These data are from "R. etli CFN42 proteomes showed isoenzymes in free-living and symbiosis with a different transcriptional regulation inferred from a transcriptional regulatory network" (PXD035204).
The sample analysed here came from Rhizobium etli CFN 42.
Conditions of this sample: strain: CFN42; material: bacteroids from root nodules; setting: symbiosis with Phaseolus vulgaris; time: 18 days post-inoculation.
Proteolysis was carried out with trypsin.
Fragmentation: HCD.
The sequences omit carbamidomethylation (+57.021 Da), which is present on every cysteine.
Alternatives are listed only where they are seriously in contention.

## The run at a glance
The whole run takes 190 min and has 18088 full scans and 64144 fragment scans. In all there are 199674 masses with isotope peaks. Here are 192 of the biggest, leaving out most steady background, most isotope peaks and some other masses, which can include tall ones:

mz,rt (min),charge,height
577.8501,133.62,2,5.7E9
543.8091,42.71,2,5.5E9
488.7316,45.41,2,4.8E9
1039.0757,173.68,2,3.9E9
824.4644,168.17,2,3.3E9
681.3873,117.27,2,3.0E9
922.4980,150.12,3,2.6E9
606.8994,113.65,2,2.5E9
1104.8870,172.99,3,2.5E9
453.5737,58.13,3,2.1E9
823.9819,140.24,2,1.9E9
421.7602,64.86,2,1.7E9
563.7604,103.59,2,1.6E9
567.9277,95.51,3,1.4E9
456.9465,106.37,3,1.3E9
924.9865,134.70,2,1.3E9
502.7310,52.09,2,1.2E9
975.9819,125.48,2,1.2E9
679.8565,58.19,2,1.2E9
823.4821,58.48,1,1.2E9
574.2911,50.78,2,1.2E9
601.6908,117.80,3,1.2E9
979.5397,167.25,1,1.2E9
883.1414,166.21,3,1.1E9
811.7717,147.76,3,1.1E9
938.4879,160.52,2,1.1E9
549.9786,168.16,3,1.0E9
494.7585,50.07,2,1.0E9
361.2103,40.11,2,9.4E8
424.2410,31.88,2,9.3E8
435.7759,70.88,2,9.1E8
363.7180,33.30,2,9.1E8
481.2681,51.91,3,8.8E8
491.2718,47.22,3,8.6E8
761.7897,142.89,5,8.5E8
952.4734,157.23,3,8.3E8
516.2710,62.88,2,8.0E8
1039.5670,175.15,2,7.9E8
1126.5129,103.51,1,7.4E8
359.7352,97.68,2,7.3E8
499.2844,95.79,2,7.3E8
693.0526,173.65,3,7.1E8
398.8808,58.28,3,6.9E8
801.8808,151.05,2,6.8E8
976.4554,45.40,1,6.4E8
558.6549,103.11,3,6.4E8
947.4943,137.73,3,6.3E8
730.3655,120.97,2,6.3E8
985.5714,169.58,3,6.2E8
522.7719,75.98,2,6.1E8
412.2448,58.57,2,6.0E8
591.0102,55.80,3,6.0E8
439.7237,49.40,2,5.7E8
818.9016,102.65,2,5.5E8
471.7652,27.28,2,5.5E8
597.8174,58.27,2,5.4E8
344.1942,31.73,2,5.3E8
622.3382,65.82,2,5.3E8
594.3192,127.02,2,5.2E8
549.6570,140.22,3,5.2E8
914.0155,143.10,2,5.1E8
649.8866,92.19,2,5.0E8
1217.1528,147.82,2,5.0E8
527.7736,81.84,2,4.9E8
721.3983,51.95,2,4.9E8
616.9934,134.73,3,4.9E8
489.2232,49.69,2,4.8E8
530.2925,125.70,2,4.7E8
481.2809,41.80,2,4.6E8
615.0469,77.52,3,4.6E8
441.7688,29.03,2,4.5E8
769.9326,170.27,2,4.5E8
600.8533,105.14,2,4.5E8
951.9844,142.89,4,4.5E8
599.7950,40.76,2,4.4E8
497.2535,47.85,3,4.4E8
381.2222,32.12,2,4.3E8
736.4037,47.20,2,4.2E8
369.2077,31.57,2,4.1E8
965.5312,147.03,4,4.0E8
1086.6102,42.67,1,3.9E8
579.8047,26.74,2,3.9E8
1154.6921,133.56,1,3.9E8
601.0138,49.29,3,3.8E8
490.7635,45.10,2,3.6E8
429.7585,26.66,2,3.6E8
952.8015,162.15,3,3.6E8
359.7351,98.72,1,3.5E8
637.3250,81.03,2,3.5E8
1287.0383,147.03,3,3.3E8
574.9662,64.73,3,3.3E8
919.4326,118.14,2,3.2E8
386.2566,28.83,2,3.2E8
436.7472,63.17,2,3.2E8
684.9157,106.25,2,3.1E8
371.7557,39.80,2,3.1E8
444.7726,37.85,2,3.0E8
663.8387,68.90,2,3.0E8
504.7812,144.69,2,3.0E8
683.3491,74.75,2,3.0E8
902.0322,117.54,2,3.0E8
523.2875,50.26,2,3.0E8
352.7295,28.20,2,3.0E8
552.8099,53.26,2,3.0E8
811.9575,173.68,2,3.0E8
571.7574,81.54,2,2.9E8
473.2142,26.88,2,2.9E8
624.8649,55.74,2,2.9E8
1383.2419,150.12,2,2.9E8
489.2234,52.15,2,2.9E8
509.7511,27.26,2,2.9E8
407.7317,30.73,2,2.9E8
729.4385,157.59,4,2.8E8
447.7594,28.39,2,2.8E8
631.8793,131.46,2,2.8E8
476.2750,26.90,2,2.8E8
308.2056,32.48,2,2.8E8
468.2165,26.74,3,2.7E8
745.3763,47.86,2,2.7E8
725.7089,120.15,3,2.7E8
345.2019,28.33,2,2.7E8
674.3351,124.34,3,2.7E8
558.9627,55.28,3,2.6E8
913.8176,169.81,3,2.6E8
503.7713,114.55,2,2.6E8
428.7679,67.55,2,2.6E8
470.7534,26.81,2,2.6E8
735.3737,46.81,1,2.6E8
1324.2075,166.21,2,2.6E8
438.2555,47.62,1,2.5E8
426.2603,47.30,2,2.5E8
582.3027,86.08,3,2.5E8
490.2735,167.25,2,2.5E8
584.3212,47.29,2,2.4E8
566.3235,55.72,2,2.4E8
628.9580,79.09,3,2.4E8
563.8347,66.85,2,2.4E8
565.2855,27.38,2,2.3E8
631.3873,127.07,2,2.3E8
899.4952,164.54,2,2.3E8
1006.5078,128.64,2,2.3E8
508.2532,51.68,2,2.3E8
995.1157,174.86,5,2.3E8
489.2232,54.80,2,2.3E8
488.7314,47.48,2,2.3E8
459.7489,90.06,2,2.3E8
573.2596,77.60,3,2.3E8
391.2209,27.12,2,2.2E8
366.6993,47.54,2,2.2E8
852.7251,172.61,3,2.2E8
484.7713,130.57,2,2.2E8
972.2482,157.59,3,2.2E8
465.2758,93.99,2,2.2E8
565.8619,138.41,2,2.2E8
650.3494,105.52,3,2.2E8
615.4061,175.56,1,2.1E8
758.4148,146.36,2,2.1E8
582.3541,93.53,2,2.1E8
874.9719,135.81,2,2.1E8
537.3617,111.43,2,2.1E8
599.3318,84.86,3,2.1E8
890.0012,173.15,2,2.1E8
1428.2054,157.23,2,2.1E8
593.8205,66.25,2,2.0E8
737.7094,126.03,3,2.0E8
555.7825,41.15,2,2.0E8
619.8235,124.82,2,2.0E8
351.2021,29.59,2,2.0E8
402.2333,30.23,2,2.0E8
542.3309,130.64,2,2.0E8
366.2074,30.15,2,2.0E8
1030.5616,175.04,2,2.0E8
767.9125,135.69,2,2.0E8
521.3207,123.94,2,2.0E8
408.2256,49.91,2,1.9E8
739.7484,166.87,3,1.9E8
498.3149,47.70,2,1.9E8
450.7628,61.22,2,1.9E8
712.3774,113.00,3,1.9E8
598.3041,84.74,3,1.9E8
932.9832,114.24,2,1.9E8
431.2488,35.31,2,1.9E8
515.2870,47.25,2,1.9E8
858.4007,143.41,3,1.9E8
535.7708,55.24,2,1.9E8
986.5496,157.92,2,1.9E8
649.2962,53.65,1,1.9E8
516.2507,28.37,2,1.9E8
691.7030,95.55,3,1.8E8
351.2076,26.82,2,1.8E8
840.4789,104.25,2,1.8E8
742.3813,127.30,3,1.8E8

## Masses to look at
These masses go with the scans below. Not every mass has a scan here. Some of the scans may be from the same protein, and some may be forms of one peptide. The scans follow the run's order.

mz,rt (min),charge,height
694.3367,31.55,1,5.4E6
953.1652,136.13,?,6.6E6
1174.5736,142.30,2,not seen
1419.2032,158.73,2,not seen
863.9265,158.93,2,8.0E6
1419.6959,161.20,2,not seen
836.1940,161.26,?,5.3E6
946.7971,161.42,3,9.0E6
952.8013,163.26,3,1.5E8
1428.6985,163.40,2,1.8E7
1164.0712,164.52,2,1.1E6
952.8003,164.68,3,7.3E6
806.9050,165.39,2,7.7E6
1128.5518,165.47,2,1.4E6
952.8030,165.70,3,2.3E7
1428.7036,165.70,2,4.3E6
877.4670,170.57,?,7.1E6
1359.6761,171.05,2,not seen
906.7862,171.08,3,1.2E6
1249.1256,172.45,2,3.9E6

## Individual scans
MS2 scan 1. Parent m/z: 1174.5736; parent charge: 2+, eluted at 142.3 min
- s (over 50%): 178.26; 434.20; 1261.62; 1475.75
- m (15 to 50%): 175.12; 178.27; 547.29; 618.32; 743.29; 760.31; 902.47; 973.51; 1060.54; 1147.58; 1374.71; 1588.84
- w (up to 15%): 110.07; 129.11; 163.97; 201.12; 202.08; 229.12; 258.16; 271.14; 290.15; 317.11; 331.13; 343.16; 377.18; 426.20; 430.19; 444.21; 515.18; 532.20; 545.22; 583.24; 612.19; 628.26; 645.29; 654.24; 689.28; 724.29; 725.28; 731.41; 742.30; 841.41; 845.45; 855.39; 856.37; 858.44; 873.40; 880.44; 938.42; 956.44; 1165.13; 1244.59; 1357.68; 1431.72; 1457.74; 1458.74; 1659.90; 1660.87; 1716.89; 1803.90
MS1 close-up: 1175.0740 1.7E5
Assigned peaks: 175.12 -> y1, 290.15 -> y2, 377.18 -> y3, 434.20 -> y4, 547.29 -> y5, 618.32 -> y6, 731.41 -> y7, 845.45 -> y8, 902.47 -> y9, 973.51 -> y10, 1060.54 -> y11, 1147.58 -> y12, 1261.62 -> y13, 1374.71 -> y14, 1475.75 -> y15, 1588.84 -> y16, 1716.89 -> y18, 229.12 -> b2, 343.16 -> b3, 430.19 -> b4, 545.22 -> b5, 689.28 -> b7, 760.31 -> b8, 873.40 -> b9, 1244.59 -> y13-NH3, 1357.68 -> y14-NH3, 1457.74 -> y15-H2O, 742.30 -> b8-H2O, 743.29 -> b8-NH3, 855.39 -> b9-H2O, 856.37 -> b9-NH3, 956.44 -> b10-H2O, 201.12 -> a2, 202.08 -> int. NS, 317.11 -> int. NSD, 331.13 -> int. DSGA, 1458.74 -> y15-H2O+i
Peptide matches:
- DLNSDSGAITLNSSAGNLAIGSDR (secure)

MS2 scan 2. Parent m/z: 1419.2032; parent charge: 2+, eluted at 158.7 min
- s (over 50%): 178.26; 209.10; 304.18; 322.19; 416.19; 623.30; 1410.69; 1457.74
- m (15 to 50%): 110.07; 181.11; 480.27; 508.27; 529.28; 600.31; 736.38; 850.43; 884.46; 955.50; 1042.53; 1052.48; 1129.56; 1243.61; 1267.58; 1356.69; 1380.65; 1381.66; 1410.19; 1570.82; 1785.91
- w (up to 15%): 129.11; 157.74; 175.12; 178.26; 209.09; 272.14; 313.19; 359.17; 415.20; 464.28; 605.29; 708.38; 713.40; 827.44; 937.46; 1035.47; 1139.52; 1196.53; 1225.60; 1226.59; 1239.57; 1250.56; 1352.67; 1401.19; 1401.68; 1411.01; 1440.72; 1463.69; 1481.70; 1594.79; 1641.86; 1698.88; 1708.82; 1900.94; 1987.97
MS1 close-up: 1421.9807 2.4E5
Assigned peaks: 175.12 -> y1, 272.14 -> y2, 359.17 -> y3, 416.19 -> y4, 529.28 -> y5, 600.31 -> y6, 713.40 -> y7, 827.44 -> y8, 884.46 -> y9, 955.50 -> y10, 1042.53 -> y11, 1129.56 -> y12, 1243.61 -> y13, 1356.69 -> y14, 1457.74 -> y15, 1570.82 -> y16, 1641.86 -> y17, 1698.88 -> y18, 1785.91 -> y19, 1900.94 -> y20, 1987.97 -> y21, 209.10 -> b2, 322.19 -> b3, 508.27 -> b4, 623.30 -> b5, 736.38 -> b6, 850.43 -> b7, 937.46 -> b8, 1052.48 -> b9, 1139.52 -> b10, 1196.53 -> b11, 1267.58 -> b12, 1380.65 -> b13, 1481.70 -> b14, 1594.79 -> b15, 1708.82 -> b16, 1225.60 -> y13-H2O, 1226.59 -> y13-NH3, 1440.72 -> y15-NH3, 304.18 -> b3-H2O, 605.29 -> b5-H2O, 1250.56 -> b12-NH3, 1463.69 -> b14-H2O, 181.11 -> a2, 480.27 -> a4, 708.38 -> a6, 1239.57 -> a12, 1352.67 -> a13, 1410.19 -> precursor-H2O^2, 1410.69 -> precursor-NH3^2, 415.20 -> int. LWD, 110.07 -> immonium H, 1381.66 -> b13+i
Peptide matches:
- HALWDLNSDSGAITLNSSAGNLAIGSD(-h2o)R (favoured)
- HALWDLNSDSGAITLNSSAGNLAIGS(-h2o)DR (outside chance)
Too few site-determining ions to place the modification firmly.

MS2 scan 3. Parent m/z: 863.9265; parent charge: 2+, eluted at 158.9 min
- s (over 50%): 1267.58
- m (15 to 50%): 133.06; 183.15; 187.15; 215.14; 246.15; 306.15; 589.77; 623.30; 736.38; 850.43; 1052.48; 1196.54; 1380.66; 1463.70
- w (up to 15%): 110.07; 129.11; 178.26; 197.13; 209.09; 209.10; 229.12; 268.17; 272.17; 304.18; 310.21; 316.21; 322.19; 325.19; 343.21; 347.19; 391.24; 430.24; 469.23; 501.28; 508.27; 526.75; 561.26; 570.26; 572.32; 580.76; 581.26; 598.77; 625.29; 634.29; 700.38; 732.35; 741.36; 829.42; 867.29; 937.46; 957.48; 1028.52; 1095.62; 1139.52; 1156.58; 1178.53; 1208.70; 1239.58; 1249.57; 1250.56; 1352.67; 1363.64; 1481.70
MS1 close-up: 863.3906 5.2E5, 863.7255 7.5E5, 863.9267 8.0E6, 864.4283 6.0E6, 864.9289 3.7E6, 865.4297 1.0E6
Assigned peaks: 133.06 -> y1, 246.15 -> y2, 347.19 -> y3, 209.10 -> b2, 322.19 -> b3, 508.27 -> b4, 623.30 -> b5, 736.38 -> b6, 850.43 -> b7, 937.46 -> b8, 469.23 -> b8^2, 1052.48 -> b9, 526.75 -> b9^2, 1139.52 -> b10, 570.26 -> b10^2, 1196.54 -> b11, 598.77 -> b11^2, 1267.58 -> b12, 634.29 -> b12^2, 1380.66 -> b13, 1481.70 -> b14, 741.36 -> b14^2, 229.12 -> y2-NH3, 304.18 -> b3-H2O, 561.26 -> b10-H2O^2, 1178.53 -> b11-H2O, 589.77 -> b11-H2O^2, 1249.57 -> b12-H2O, 1250.56 -> b12-NH3, 625.29 -> b12-H2O^2, 1363.64 -> b13-NH3, 1463.70 -> b14-H2O, 732.35 -> b14-H2O^2, 1239.58 -> a12, 1352.67 -> a13, 187.15 -> int. IT-CO, 197.13 -> int. IT-H2O, 215.14 -> int. IT, 110.07 -> immonium H
Peptide matches:
- HALWDLNSDSGAITLN (secure)

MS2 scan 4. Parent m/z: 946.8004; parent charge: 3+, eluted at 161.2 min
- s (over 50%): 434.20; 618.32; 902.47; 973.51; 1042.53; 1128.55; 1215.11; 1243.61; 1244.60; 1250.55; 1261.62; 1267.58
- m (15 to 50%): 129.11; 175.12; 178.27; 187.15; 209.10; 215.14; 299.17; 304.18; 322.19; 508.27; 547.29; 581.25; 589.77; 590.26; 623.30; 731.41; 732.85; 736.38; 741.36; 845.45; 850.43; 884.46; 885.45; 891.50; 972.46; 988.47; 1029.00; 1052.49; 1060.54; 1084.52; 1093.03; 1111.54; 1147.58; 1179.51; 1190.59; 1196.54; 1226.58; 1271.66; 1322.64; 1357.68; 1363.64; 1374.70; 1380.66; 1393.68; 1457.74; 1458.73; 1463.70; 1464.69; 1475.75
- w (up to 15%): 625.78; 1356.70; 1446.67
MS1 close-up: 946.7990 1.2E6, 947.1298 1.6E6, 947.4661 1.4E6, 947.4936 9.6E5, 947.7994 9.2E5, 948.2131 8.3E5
Assigned peaks: -
Peptide matches: not identified

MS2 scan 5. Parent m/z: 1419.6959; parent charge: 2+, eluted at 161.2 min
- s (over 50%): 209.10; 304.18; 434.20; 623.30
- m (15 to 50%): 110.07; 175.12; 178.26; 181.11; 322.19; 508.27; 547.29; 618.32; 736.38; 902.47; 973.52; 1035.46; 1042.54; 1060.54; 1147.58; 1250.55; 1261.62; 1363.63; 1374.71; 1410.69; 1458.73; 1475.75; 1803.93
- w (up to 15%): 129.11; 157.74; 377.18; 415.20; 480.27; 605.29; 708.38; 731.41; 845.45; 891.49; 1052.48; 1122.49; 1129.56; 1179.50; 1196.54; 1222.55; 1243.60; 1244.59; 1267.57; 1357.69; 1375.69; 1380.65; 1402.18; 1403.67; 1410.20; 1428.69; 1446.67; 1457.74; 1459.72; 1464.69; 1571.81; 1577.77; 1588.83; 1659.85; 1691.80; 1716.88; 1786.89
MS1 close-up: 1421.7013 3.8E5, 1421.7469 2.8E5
Relative to scan 1, this peptide measures about 490.24 Da heavier. The peaks in common include that scan's y10, y11, y12, y13, y14, y15, y16 and y18. Shifted by that mass: scan 1's b5 to 1035.46 (b9 here), b7 to 1179.50 (b11 here), b8 to 1250.55 (b12 here), b9 to 1363.63 (b13 here).
Assigned peaks: 175.12 -> y1, 377.18 -> y3, 434.20 -> y4, 547.29 -> y5, 618.32 -> y6, 731.41 -> y7, 845.45 -> y8, 902.47 -> y9, 973.52 -> y10, 1060.54 -> y11, 1147.58 -> y12, 1261.62 -> y13, 1374.71 -> y14, 1475.75 -> y15, 1588.83 -> y16, 1716.88 -> y18, 1803.93 -> y19, 209.10 -> b2, 322.19 -> b3, 508.27 -> b4, 623.30 -> b5, 736.38 -> b6, 1035.46 -> b9, 1122.49 -> b10, 1179.50 -> b11, 1250.55 -> b12, 1363.63 -> b13, 1464.69 -> b14, 1577.77 -> b15, 1691.80 -> b16, 1042.54 -> y11-H2O, 1129.56 -> y12-H2O, 1243.60 -> y13-H2O, 1244.59 -> y13-NH3, 1357.69 -> y14-NH3, 1457.74 -> y15-H2O, 1458.73 -> y15-NH3, 1571.81 -> y16-NH3, 1786.89 -> y19-NH3, 304.18 -> b3-H2O, 605.29 -> b5-H2O, 1446.67 -> b14-H2O, 181.11 -> a2, 480.27 -> a4, 708.38 -> a6, 1222.55 -> a12, 1410.69 -> precursor-H2O^2, 415.20 -> int. LWD, 110.07 -> immonium H
Peptide matches:
- HALWDLN(-nh3)SDSGAITLNSSAGNLAIGSDR (favoured)

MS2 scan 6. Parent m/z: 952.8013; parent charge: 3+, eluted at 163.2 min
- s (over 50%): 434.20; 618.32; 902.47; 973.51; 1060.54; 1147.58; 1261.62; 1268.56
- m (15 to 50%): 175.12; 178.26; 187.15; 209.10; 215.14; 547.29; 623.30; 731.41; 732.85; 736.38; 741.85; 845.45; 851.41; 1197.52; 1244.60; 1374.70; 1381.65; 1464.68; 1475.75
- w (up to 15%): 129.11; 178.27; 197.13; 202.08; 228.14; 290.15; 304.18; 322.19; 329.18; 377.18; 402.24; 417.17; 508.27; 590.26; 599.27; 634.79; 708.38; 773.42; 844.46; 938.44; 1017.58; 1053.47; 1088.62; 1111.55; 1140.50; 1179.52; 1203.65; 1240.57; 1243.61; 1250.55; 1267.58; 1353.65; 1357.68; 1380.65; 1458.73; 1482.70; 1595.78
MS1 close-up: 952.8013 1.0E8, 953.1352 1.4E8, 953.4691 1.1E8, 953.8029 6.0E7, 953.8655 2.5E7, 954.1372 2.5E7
Against scan 1, this peptide measures about 508.25 Da heavier. Recurring here: that scan's y8, y9, y10, y11, y12, y13, y14 and y15. Shifted by that mass: scan 1's b3 to 851.41 (b7 here), b4 to 938.44 (b8 here), b5 to 1053.47 (b9 here), b7 to 1197.52 (b11 here), b8 to 1268.56 (b12 here).
Assigned peaks: 175.12 -> y1, 290.15 -> y2, 377.18 -> y3, 434.20 -> y4, 547.29 -> y5, 618.32 -> y6, 731.41 -> y7, 845.45 -> y8, 902.47 -> y9, 973.51 -> y10, 1060.54 -> y11, 1147.58 -> y12, 1261.62 -> y13, 1374.70 -> y14, 1475.75 -> y15, 209.10 -> b2, 322.19 -> b3, 508.27 -> b4, 623.30 -> b5, 736.38 -> b6, 851.41 -> b7, 938.44 -> b8, 1053.47 -> b9, 1140.50 -> b10, 1197.52 -> b11, 599.27 -> b11^2, 1268.56 -> b12, 634.79 -> b12^2, 1381.65 -> b13, 1482.70 -> b14, 741.85 -> b14^2, 1595.78 -> b15, 417.17 -> y4-NH3, 1243.61 -> y13-H2O, 1244.60 -> y13-NH3, 1357.68 -> y14-NH3, 1458.73 -> y15-NH3, 304.18 -> b3-H2O, 1179.52 -> b11-H2O, 590.26 -> b11-H2O^2, 1250.55 -> b12-H2O, 1464.68 -> b14-H2O, 732.85 -> b14-H2O^2, 708.38 -> a6, 1240.57 -> a12, 1353.65 -> a13, 187.15 -> int. IT-CO, 197.13 -> int. IT-H2O, 202.08 -> int. NS, 215.14 -> int. IT, 228.14 -> int. LN, 329.18 -> int. TLN
Peptide matches:
- HALWDLN(deam)SDSGAITLNSSAGNLAIGSDR (secure)

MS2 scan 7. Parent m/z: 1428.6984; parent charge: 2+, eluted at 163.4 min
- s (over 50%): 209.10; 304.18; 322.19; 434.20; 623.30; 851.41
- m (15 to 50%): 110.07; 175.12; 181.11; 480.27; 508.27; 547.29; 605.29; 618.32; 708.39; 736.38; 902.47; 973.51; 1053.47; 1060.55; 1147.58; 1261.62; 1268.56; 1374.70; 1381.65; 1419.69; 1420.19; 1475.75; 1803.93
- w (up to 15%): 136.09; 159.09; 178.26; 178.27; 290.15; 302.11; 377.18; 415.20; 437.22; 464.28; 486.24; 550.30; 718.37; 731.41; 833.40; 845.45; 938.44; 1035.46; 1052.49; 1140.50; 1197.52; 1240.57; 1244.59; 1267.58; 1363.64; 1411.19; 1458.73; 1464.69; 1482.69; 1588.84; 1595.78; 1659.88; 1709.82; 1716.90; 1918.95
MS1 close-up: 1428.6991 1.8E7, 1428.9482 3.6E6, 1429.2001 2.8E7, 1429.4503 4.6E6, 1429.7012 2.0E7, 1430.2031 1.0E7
The same neutral mass as scan 6, in a different charge state and at about the same time. Recurring here: that scan's y8, y9, y10, y11, y12, y13, y14 and y15.
Assigned peaks: 175.12 -> y1, 290.15 -> y2, 377.18 -> y3, 434.20 -> y4, 547.29 -> y5, 618.32 -> y6, 731.41 -> y7, 845.45 -> y8, 902.47 -> y9, 973.51 -> y10, 1060.55 -> y11, 1147.58 -> y12, 1261.62 -> y13, 1374.70 -> y14, 1475.75 -> y15, 1588.84 -> y16, 1659.88 -> y17, 1716.90 -> y18, 1803.93 -> y19, 1918.95 -> y20, 209.10 -> b2, 322.19 -> b3, 508.27 -> b4, 623.30 -> b5, 736.38 -> b6, 851.41 -> b7, 938.44 -> b8, 1053.47 -> b9, 1140.50 -> b10, 1197.52 -> b11, 1268.56 -> b12, 1381.65 -> b13, 1482.69 -> b14, 1595.78 -> b15, 1709.82 -> b16, 1244.59 -> y13-NH3, 1458.73 -> y15-NH3, 304.18 -> b3-H2O, 605.29 -> b5-H2O, 718.37 -> b6-H2O, 833.40 -> b7-H2O, 1035.46 -> b9-H2O, 1363.64 -> b13-H2O, 1464.69 -> b14-H2O, 181.11 -> a2, 480.27 -> a4, 708.39 -> a6, 1240.57 -> a12, 1419.69 -> precursor-H2O^2, 1420.19 -> precursor-NH3^2, 302.11 -> int. WD, 415.20 -> int. LWD, 486.24 -> int. ALWD, 110.07 -> immonium H, 159.09 -> immonium W
Peptide matches:
- HALWDLN(deam)SDSGAITLNSSAGNLAIGSDR (secure)

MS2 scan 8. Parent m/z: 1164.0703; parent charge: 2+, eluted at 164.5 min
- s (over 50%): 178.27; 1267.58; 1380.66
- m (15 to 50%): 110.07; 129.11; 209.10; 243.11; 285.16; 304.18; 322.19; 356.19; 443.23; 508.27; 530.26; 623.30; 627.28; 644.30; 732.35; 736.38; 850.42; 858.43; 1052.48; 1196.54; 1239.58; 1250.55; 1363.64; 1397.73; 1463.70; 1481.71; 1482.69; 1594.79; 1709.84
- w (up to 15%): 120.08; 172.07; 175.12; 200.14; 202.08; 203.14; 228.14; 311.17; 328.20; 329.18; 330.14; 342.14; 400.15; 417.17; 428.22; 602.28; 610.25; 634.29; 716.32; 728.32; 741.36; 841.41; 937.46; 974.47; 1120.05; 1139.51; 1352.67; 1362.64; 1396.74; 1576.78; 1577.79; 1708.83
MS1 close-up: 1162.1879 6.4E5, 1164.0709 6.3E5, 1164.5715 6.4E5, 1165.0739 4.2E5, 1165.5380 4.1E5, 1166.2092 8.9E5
Relative to scan 3, this peptide measures about 600.29 Da heavier. Shared peaks include that scan's b9, b10, b11, b12, b12^2, b13, b14 and b14^2.
Assigned peaks: 203.14 -> y2, 209.10 -> b2, 322.19 -> b3, 508.27 -> b4, 623.30 -> b5, 736.38 -> b6, 850.42 -> b7, 937.46 -> b8, 1052.48 -> b9, 1139.51 -> b10, 1196.54 -> b11, 1267.58 -> b12, 634.29 -> b12^2, 1380.66 -> b13, 1481.71 -> b14, 741.36 -> b14^2, 1594.79 -> b15, 1708.83 -> b16, 356.19 -> y4-H2O, 428.22 -> y5-NH3, 602.28 -> y7-NH3, 716.32 -> y8-NH3, 304.18 -> b3-H2O, 1250.55 -> b12-NH3, 1363.64 -> b13-NH3, 1463.70 -> b14-H2O, 732.35 -> b14-H2O^2, 1576.78 -> b15-H2O, 1239.58 -> a12, 1352.67 -> a13, 172.07 -> int. GN, 200.14 -> int. LN-CO, 202.08 -> int. NS, 228.14 -> int. LN, 243.11 -> int. AGN, 285.16 -> int. GNL, 311.17 -> int. TLN-H2O, 329.18 -> int. TLN, 330.14 -> int. SAGN, 110.07 -> immonium H, 1577.79 -> b15-H2O+i, 1709.84 -> b16+i
Peptide matches:
- HALWDLNSDSGAITLNSSAGNLA (secure)

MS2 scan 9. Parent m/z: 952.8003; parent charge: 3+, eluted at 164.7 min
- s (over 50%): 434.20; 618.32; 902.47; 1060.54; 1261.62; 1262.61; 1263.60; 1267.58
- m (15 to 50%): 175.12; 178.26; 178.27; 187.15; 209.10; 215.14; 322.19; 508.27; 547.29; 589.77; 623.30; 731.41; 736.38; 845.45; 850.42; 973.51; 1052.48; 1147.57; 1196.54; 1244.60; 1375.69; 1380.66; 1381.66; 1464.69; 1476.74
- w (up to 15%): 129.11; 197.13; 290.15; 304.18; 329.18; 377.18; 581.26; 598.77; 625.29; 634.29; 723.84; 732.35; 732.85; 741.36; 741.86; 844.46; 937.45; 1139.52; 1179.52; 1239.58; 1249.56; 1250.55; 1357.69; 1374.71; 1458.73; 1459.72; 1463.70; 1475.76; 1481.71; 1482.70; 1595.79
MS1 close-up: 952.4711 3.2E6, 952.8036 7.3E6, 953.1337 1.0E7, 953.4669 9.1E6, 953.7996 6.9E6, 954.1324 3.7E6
The same precursor as scan 6. A modification may sit on another residue here, which would move the fragments between the two sites. Recurring here: scan 6's y5, y6, y7, y8, y9, y10, y11 and y12.
Assigned peaks: 175.12 -> y1, 290.15 -> y2, 377.18 -> y3, 434.20 -> y4, 547.29 -> y5, 618.32 -> y6, 731.41 -> y7, 845.45 -> y8, 902.47 -> y9, 973.51 -> y10, 1060.54 -> y11, 1147.57 -> y12, 1262.61 -> y13, 1375.69 -> y14, 1476.74 -> y15, 209.10 -> b2, 322.19 -> b3, 508.27 -> b4, 623.30 -> b5, 736.38 -> b6, 850.42 -> b7, 937.45 -> b8, 1052.48 -> b9, 1139.52 -> b10, 1196.54 -> b11, 598.77 -> b11^2, 1267.58 -> b12, 634.29 -> b12^2, 1380.66 -> b13, 1481.71 -> b14, 741.36 -> b14^2, 1244.60 -> y13-H2O, 1357.69 -> y14-H2O, 1458.73 -> y15-H2O, 304.18 -> b3-H2O, 1179.52 -> b11-NH3, 589.77 -> b11-H2O^2, 1249.56 -> b12-H2O, 1250.55 -> b12-NH3, 625.29 -> b12-H2O^2, 1463.70 -> b14-H2O, 1464.69 -> b14-NH3, 732.35 -> b14-H2O^2, 732.85 -> b14-NH3^2, 1239.58 -> a12, 187.15 -> int. IT-CO, 197.13 -> int. IT-H2O, 215.14 -> int. IT, 329.18 -> int. SGAI, 741.86 -> b14^2+i, 1381.66 -> b13+i, 1459.72 -> y15-H2O+i, 1482.70 -> b14+i
Peptide matches:
- HALWDLNSDSGAITLN(deam)SSAGNLAIGSDR (probable)

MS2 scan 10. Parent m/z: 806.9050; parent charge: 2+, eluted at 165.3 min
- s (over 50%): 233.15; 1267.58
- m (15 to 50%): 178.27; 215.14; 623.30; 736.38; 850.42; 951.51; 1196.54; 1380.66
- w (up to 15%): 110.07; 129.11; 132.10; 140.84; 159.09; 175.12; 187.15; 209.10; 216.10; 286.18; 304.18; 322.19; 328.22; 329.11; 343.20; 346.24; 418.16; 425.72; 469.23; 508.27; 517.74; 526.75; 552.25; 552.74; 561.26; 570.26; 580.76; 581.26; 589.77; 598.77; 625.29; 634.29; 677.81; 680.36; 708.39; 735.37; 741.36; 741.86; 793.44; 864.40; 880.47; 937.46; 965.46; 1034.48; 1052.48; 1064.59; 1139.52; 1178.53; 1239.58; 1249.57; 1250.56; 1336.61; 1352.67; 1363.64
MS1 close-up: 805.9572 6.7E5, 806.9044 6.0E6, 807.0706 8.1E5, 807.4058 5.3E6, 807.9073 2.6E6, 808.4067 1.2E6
Against scan 3, the neutral mass is about 114.04 Da lighter. Shared peaks include scan 3's b10, b10^2, b11, b11^2, b12, b12^2, b13 and b14^2. Shifted by that mass: scan 3's y2 to 132.10 (y1 here), y3 to 233.15 (y2 here).
Assigned peaks: 132.10 -> y1, 233.15 -> y2, 346.24 -> y3, 209.10 -> b2, 322.19 -> b3, 508.27 -> b4, 623.30 -> b5, 736.38 -> b6, 850.42 -> b7, 425.72 -> b7^2, 937.46 -> b8, 469.23 -> b8^2, 1052.48 -> b9, 526.75 -> b9^2, 1139.52 -> b10, 570.26 -> b10^2, 1196.54 -> b11, 598.77 -> b11^2, 1267.58 -> b12, 634.29 -> b12^2, 1380.66 -> b13, 741.36 -> b14^2, 215.14 -> y2-H2O, 328.22 -> y3-H2O, 304.18 -> b3-H2O, 1034.48 -> b9-H2O, 517.74 -> b9-H2O^2, 561.26 -> b10-H2O^2, 1178.53 -> b11-H2O, 589.77 -> b11-H2O^2, 1249.57 -> b12-H2O, 1250.56 -> b12-NH3, 625.29 -> b12-H2O^2, 1363.64 -> b13-NH3, 708.39 -> a6, 1239.58 -> a12, 1352.67 -> a13, 216.10 -> int. SGA, 286.18 -> int. AIT, 343.20 -> int. GAIT, 110.07 -> immonium H, 159.09 -> immonium W, 741.86 -> b14^2+i
Peptide matches:
- HALWDLNSDSGAITL (secure)

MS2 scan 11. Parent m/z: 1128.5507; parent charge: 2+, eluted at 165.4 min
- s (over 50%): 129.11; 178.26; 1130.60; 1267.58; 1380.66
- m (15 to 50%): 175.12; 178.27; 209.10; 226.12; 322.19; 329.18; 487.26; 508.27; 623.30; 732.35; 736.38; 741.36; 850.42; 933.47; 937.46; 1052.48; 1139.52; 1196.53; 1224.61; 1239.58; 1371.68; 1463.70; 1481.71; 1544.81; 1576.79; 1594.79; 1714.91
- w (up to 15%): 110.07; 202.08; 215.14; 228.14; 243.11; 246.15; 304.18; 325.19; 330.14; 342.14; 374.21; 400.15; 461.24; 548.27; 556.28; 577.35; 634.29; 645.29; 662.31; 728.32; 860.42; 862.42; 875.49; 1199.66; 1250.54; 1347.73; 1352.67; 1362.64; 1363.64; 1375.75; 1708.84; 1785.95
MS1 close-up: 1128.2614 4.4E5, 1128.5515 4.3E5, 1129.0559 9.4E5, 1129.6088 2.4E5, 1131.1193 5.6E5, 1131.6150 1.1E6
Relative to scan 8, this peptide measures about 71.04 Da lighter. The peaks in common include that scan's b11, b12, b12^2, b13, b14, b14^2, b15 and b16.
Assigned peaks: 246.15 -> y2, 374.21 -> y4, 461.24 -> y5, 548.27 -> y6, 662.31 -> y7, 209.10 -> b2, 322.19 -> b3, 508.27 -> b4, 623.30 -> b5, 736.38 -> b6, 850.42 -> b7, 937.46 -> b8, 1052.48 -> b9, 1139.52 -> b10, 1196.53 -> b11, 1267.58 -> b12, 634.29 -> b12^2, 1380.66 -> b13, 1481.71 -> b14, 741.36 -> b14^2, 1594.79 -> b15, 1708.84 -> b16, 228.14 -> y2-H2O, 645.29 -> y7-NH3, 304.18 -> b3-H2O, 1250.54 -> b12-NH3, 1362.64 -> b13-H2O, 1363.64 -> b13-NH3, 1463.70 -> b14-H2O, 732.35 -> b14-H2O^2, 1576.79 -> b15-H2O, 1239.58 -> a12, 1352.67 -> a13, 202.08 -> int. NS, 215.14 -> int. IT, 243.11 -> int. AGN, 329.18 -> int. TLN, 330.14 -> int. SAGN, 110.07 -> immonium H
Peptide matches:
- HALWDLNSDSGAITLNSSAGNL (secure)

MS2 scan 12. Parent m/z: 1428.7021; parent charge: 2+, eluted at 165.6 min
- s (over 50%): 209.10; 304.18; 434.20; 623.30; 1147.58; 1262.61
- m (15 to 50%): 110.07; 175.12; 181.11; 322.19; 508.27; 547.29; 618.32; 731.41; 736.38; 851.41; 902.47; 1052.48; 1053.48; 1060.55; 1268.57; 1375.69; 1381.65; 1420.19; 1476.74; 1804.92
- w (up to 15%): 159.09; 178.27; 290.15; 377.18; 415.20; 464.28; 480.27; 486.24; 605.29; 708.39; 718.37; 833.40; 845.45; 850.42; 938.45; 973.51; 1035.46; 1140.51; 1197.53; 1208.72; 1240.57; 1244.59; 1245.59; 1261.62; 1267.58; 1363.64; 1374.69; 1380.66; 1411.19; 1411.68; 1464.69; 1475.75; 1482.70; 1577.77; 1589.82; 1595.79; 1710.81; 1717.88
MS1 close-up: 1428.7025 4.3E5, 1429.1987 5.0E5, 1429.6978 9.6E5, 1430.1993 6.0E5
Same precursor as scan 7, but 2 min later. Recurring here: scan 7's y8, y9, y10, y11, y12, y13, y14 and y15.
Assigned peaks: 175.12 -> y1, 290.15 -> y2, 377.18 -> y3, 434.20 -> y4, 547.29 -> y5, 618.32 -> y6, 731.41 -> y7, 845.45 -> y8, 902.47 -> y9, 973.51 -> y10, 1060.55 -> y11, 1147.58 -> y12, 1261.62 -> y13, 1374.69 -> y14, 1475.75 -> y15, 209.10 -> b2, 322.19 -> b3, 508.27 -> b4, 623.30 -> b5, 736.38 -> b6, 851.41 -> b7, 1053.48 -> b9, 1140.51 -> b10, 1197.53 -> b11, 1268.57 -> b12, 1381.65 -> b13, 1482.70 -> b14, 1595.79 -> b15, 1244.59 -> y13-NH3, 304.18 -> b3-H2O, 605.29 -> b5-H2O, 718.37 -> b6-H2O, 833.40 -> b7-H2O, 1035.46 -> b9-H2O, 1363.64 -> b13-H2O, 1464.69 -> b14-H2O, 1577.77 -> b15-H2O, 181.11 -> a2, 480.27 -> a4, 708.39 -> a6, 1240.57 -> a12, 1420.19 -> precursor-NH3^2, 415.20 -> int. LWD, 486.24 -> int. ALWD, 110.07 -> immonium H, 159.09 -> immonium W, 1245.59 -> y13-NH3+i
Peptide matches:
- HALWDLN(deam)SDSGAITLNSSAGNLAIGSDR (favoured)

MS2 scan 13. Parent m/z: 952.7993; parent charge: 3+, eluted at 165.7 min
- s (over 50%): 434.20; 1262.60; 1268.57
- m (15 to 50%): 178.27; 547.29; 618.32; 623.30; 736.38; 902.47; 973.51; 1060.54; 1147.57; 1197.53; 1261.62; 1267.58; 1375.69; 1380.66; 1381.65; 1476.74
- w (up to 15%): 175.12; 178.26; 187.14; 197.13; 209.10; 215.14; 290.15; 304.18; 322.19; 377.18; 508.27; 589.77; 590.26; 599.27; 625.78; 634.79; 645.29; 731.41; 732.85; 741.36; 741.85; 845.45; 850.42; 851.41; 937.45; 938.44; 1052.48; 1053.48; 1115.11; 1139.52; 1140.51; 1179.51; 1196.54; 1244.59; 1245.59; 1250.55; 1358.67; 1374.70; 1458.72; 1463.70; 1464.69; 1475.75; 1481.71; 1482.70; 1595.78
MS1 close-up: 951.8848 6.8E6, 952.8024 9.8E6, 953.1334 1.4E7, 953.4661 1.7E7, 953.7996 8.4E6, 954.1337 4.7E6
The same precursor as scan 9. Shared peaks include scan 9's y8, y9, y10, y11, y12, y13, y14 and y15.
Assigned peaks: 175.12 -> y1, 290.15 -> y2, 377.18 -> y3, 434.20 -> y4, 547.29 -> y5, 618.32 -> y6, 731.41 -> y7, 845.45 -> y8, 902.47 -> y9, 973.51 -> y10, 1060.54 -> y11, 1147.57 -> y12, 1262.60 -> y13, 1375.69 -> y14, 1476.74 -> y15, 209.10 -> b2, 322.19 -> b3, 508.27 -> b4, 623.30 -> b5, 736.38 -> b6, 850.42 -> b7, 937.45 -> b8, 1052.48 -> b9, 1139.52 -> b10, 1196.54 -> b11, 1267.58 -> b12, 1380.66 -> b13, 1481.71 -> b14, 741.36 -> b14^2, 1244.59 -> y13-H2O, 1358.67 -> y14-NH3, 1458.72 -> y15-H2O, 304.18 -> b3-H2O, 1179.51 -> b11-NH3, 589.77 -> b11-H2O^2, 590.26 -> b11-NH3^2, 1250.55 -> b12-NH3, 625.78 -> b12-NH3^2, 1463.70 -> b14-H2O, 1464.69 -> b14-NH3, 732.85 -> b14-NH3^2, 187.14 -> int. IT-CO, 197.13 -> int. IT-H2O, 215.14 -> int. IT, 741.85 -> b14^2+i, 1245.59 -> y13-H2O+i, 1381.65 -> b13+i, 1482.70 -> b14+i
Peptide matches:
- HALWDLNSDSGAITLN(deam)SSAGNLAIGSDR (favoured)
- HALWDLN(deam)SDSGAITLNSSAGNLAIGSDR (outside chance)
Too few site-determining ions to place the modification firmly.

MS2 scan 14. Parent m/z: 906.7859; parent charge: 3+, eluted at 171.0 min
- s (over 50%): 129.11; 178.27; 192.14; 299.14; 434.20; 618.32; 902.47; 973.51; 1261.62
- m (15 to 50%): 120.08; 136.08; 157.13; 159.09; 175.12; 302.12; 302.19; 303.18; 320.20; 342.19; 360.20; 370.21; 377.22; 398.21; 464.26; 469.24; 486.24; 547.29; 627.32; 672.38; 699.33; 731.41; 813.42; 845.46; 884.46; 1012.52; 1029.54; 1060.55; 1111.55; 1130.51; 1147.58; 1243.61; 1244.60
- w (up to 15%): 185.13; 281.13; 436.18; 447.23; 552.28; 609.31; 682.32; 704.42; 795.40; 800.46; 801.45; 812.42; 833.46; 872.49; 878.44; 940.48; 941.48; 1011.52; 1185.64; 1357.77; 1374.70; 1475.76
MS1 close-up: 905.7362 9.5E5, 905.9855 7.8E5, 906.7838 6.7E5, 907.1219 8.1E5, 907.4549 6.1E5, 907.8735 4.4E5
Compared with scan 1, this peptide measures about 370.20 Da heavier. Shared peaks include scan 1's y8, y9, y10, y11, y12, y13, y14 and y15. Moved by the same mass: that scan's b8 to 1130.51 (b11 here), b9 to 1243.61 (b12 here).
Assigned peaks: 175.12 -> y1, 434.20 -> y4, 547.29 -> y5, 618.32 -> y6, 731.41 -> y7, 845.46 -> y8, 902.47 -> y9, 973.51 -> y10, 1060.55 -> y11, 1147.58 -> y12, 1261.62 -> y13, 1374.70 -> y14, 1475.76 -> y15, 185.13 -> b2, 486.24 -> b4, 1130.51 -> b11, 1243.61 -> b12, 884.46 -> y9-H2O, 1244.60 -> y13-NH3, 157.13 -> a2, 302.12 -> int. WD, 159.09 -> immonium W
Peptide matches:
- ALWDLNSDSGAITLNSSAGNLAIGSDR (secure)

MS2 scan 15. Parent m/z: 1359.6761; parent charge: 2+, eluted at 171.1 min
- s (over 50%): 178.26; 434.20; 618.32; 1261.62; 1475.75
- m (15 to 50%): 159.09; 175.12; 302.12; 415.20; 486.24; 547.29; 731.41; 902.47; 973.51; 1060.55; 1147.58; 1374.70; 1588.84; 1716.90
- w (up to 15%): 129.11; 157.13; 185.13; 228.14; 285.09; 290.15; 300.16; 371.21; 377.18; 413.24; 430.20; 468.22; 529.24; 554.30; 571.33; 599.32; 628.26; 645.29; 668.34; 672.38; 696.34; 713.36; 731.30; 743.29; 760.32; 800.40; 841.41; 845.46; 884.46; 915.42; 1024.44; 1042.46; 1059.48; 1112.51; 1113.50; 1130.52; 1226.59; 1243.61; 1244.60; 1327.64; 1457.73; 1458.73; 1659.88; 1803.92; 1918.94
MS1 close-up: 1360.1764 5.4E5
The same neutral mass as scan 14, in a different charge state and at about the same time. Recurring here: that scan's y8, y9, y10, y11, y12, y13, y14 and y15.
Assigned peaks: 175.12 -> y1, 290.15 -> y2, 377.18 -> y3, 434.20 -> y4, 547.29 -> y5, 618.32 -> y6, 731.41 -> y7, 845.46 -> y8, 902.47 -> y9, 973.51 -> y10, 1060.55 -> y11, 1147.58 -> y12, 1261.62 -> y13, 1374.70 -> y14, 1475.75 -> y15, 1588.84 -> y16, 1659.88 -> y17, 1716.90 -> y18, 1803.92 -> y19, 1918.94 -> y20, 185.13 -> b2, 371.21 -> b3, 486.24 -> b4, 599.32 -> b5, 713.36 -> b6, 800.40 -> b7, 915.42 -> b8, 1059.48 -> b10, 1130.52 -> b11, 1243.61 -> b12, 1457.73 -> b14, 884.46 -> y9-H2O, 1244.60 -> y13-NH3, 1458.73 -> y15-NH3, 468.22 -> b4-H2O, 696.34 -> b6-NH3, 1042.46 -> b10-NH3, 1112.51 -> b11-H2O, 1113.50 -> b11-NH3, 157.13 -> a2, 571.33 -> a5, 228.14 -> int. LN, 302.12 -> int. WD, 415.20 -> int. LWD, 430.20 -> int. DLNS, 529.24 -> int. WDLN, 159.09 -> immonium W
Peptide matches:
- ALWDLNSDSGAITLNSSAGNLAIGSDR (secure)

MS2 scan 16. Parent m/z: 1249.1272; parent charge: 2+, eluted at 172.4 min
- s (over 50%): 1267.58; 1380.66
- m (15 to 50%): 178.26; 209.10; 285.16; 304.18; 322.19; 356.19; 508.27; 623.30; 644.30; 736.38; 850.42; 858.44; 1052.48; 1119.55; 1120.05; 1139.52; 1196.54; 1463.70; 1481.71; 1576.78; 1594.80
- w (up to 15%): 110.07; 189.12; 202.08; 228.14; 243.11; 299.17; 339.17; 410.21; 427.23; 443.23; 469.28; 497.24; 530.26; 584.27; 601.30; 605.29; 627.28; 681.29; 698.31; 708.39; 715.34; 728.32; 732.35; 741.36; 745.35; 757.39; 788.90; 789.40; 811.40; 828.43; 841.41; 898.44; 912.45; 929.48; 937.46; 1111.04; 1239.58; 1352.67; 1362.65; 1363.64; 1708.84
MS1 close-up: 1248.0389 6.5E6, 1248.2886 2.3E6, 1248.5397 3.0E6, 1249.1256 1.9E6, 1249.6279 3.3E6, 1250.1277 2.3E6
Against scan 8, the neutral mass is about 170.11 Da heavier. Shared peaks include that scan's b10, b11, b12, b13, b14, b14^2, b15 and b16.
Assigned peaks: 189.12 -> y2, 209.10 -> b2, 322.19 -> b3, 508.27 -> b4, 623.30 -> b5, 736.38 -> b6, 850.42 -> b7, 937.46 -> b8, 1052.48 -> b9, 1139.52 -> b10, 1196.54 -> b11, 1267.58 -> b12, 1380.66 -> b13, 1481.71 -> b14, 741.36 -> b14^2, 1594.80 -> b15, 1708.84 -> b16, 898.44 -> b17^2, 1119.55 -> b22^2, 304.18 -> b3-H2O, 605.29 -> b5-H2O, 1362.65 -> b13-H2O, 1363.64 -> b13-NH3, 1463.70 -> b14-H2O, 732.35 -> b14-H2O^2, 1576.78 -> b15-H2O, 788.90 -> b15-H2O^2, 1111.04 -> b22-NH3^2, 708.39 -> a6, 1239.58 -> a12, 1352.67 -> a13, 202.08 -> int. NS, 228.14 -> int. LN, 243.11 -> int. AGN, 285.16 -> int. GNL, 299.17 -> int. NLA, 356.19 -> int. AGNL, 110.07 -> immonium H, 789.40 -> b15-H2O^2+i, 1120.05 -> b22^2+i
Peptide matches:
- HALWDLNSDSGAITLNSSAGNLAIG (secure)

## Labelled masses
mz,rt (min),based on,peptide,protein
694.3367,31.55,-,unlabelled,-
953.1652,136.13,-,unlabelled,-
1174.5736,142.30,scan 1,DLNSDSGAITLNSSAGNLAIGSDR,Hypothetical conserved protein (Q2K2M2)
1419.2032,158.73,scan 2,HALWDLNSDSGAITLNSSAGNLAIGSD(-h2o)R (site uncertain),Hypothetical conserved protein (Q2K2M2)
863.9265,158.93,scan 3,HALWDLNSDSGAITLN,Hypothetical conserved protein (Q2K2M2)
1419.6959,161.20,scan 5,HALWDLN(-nh3)SDSGAITLNSSAGNLAIGSDR (uncertain),"Hypothetical conserved protein (Q2K2M2), if the peptide is right"
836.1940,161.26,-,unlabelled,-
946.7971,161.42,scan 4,unlabelled,-
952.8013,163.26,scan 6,HALWDLN(deam)SDSGAITLNSSAGNLAIGSDR,Hypothetical conserved protein (Q2K2M2)
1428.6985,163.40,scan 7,HALWDLN(deam)SDSGAITLNSSAGNLAIGSDR,Hypothetical conserved protein (Q2K2M2)
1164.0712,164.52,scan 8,HALWDLNSDSGAITLNSSAGNLA,Hypothetical conserved protein (Q2K2M2)
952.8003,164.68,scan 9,HALWDLNSDSGAITLN(deam)SSAGNLAIGSDR,Hypothetical conserved protein (Q2K2M2)
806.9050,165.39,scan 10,HALWDLNSDSGAITL,Hypothetical conserved protein (Q2K2M2)
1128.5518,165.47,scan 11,HALWDLNSDSGAITLNSSAGNL,Hypothetical conserved protein (Q2K2M2)
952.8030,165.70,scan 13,HALWDLNSDSGAITLN(deam)SSAGNLAIGSDR (site uncertain),Hypothetical conserved protein (Q2K2M2)
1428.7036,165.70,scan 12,HALWDLN(deam)SDSGAITLNSSAGNLAIGSDR (uncertain),"Hypothetical conserved protein (Q2K2M2), if the peptide is right"
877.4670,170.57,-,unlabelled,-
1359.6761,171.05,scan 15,ALWDLNSDSGAITLNSSAGNLAIGSDR,Hypothetical conserved protein (Q2K2M2)
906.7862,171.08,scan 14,ALWDLNSDSGAITLNSSAGNLAIGSDR,Hypothetical conserved protein (Q2K2M2)
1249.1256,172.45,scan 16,HALWDLNSDSGAITLNSSAGNLAIG,Hypothetical conserved protein (Q2K2M2)

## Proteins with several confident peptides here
- Scans 1, 2, 3, 6, 7, 8, 9, 10, 11, 13, 14, 15 and 16: 8 peptides of Hypothetical conserved protein (RHE_PA00136, Q2K2M2). These scans cover residues 39-66 of its 150 residues. Scans 5 and 12 may belong here too.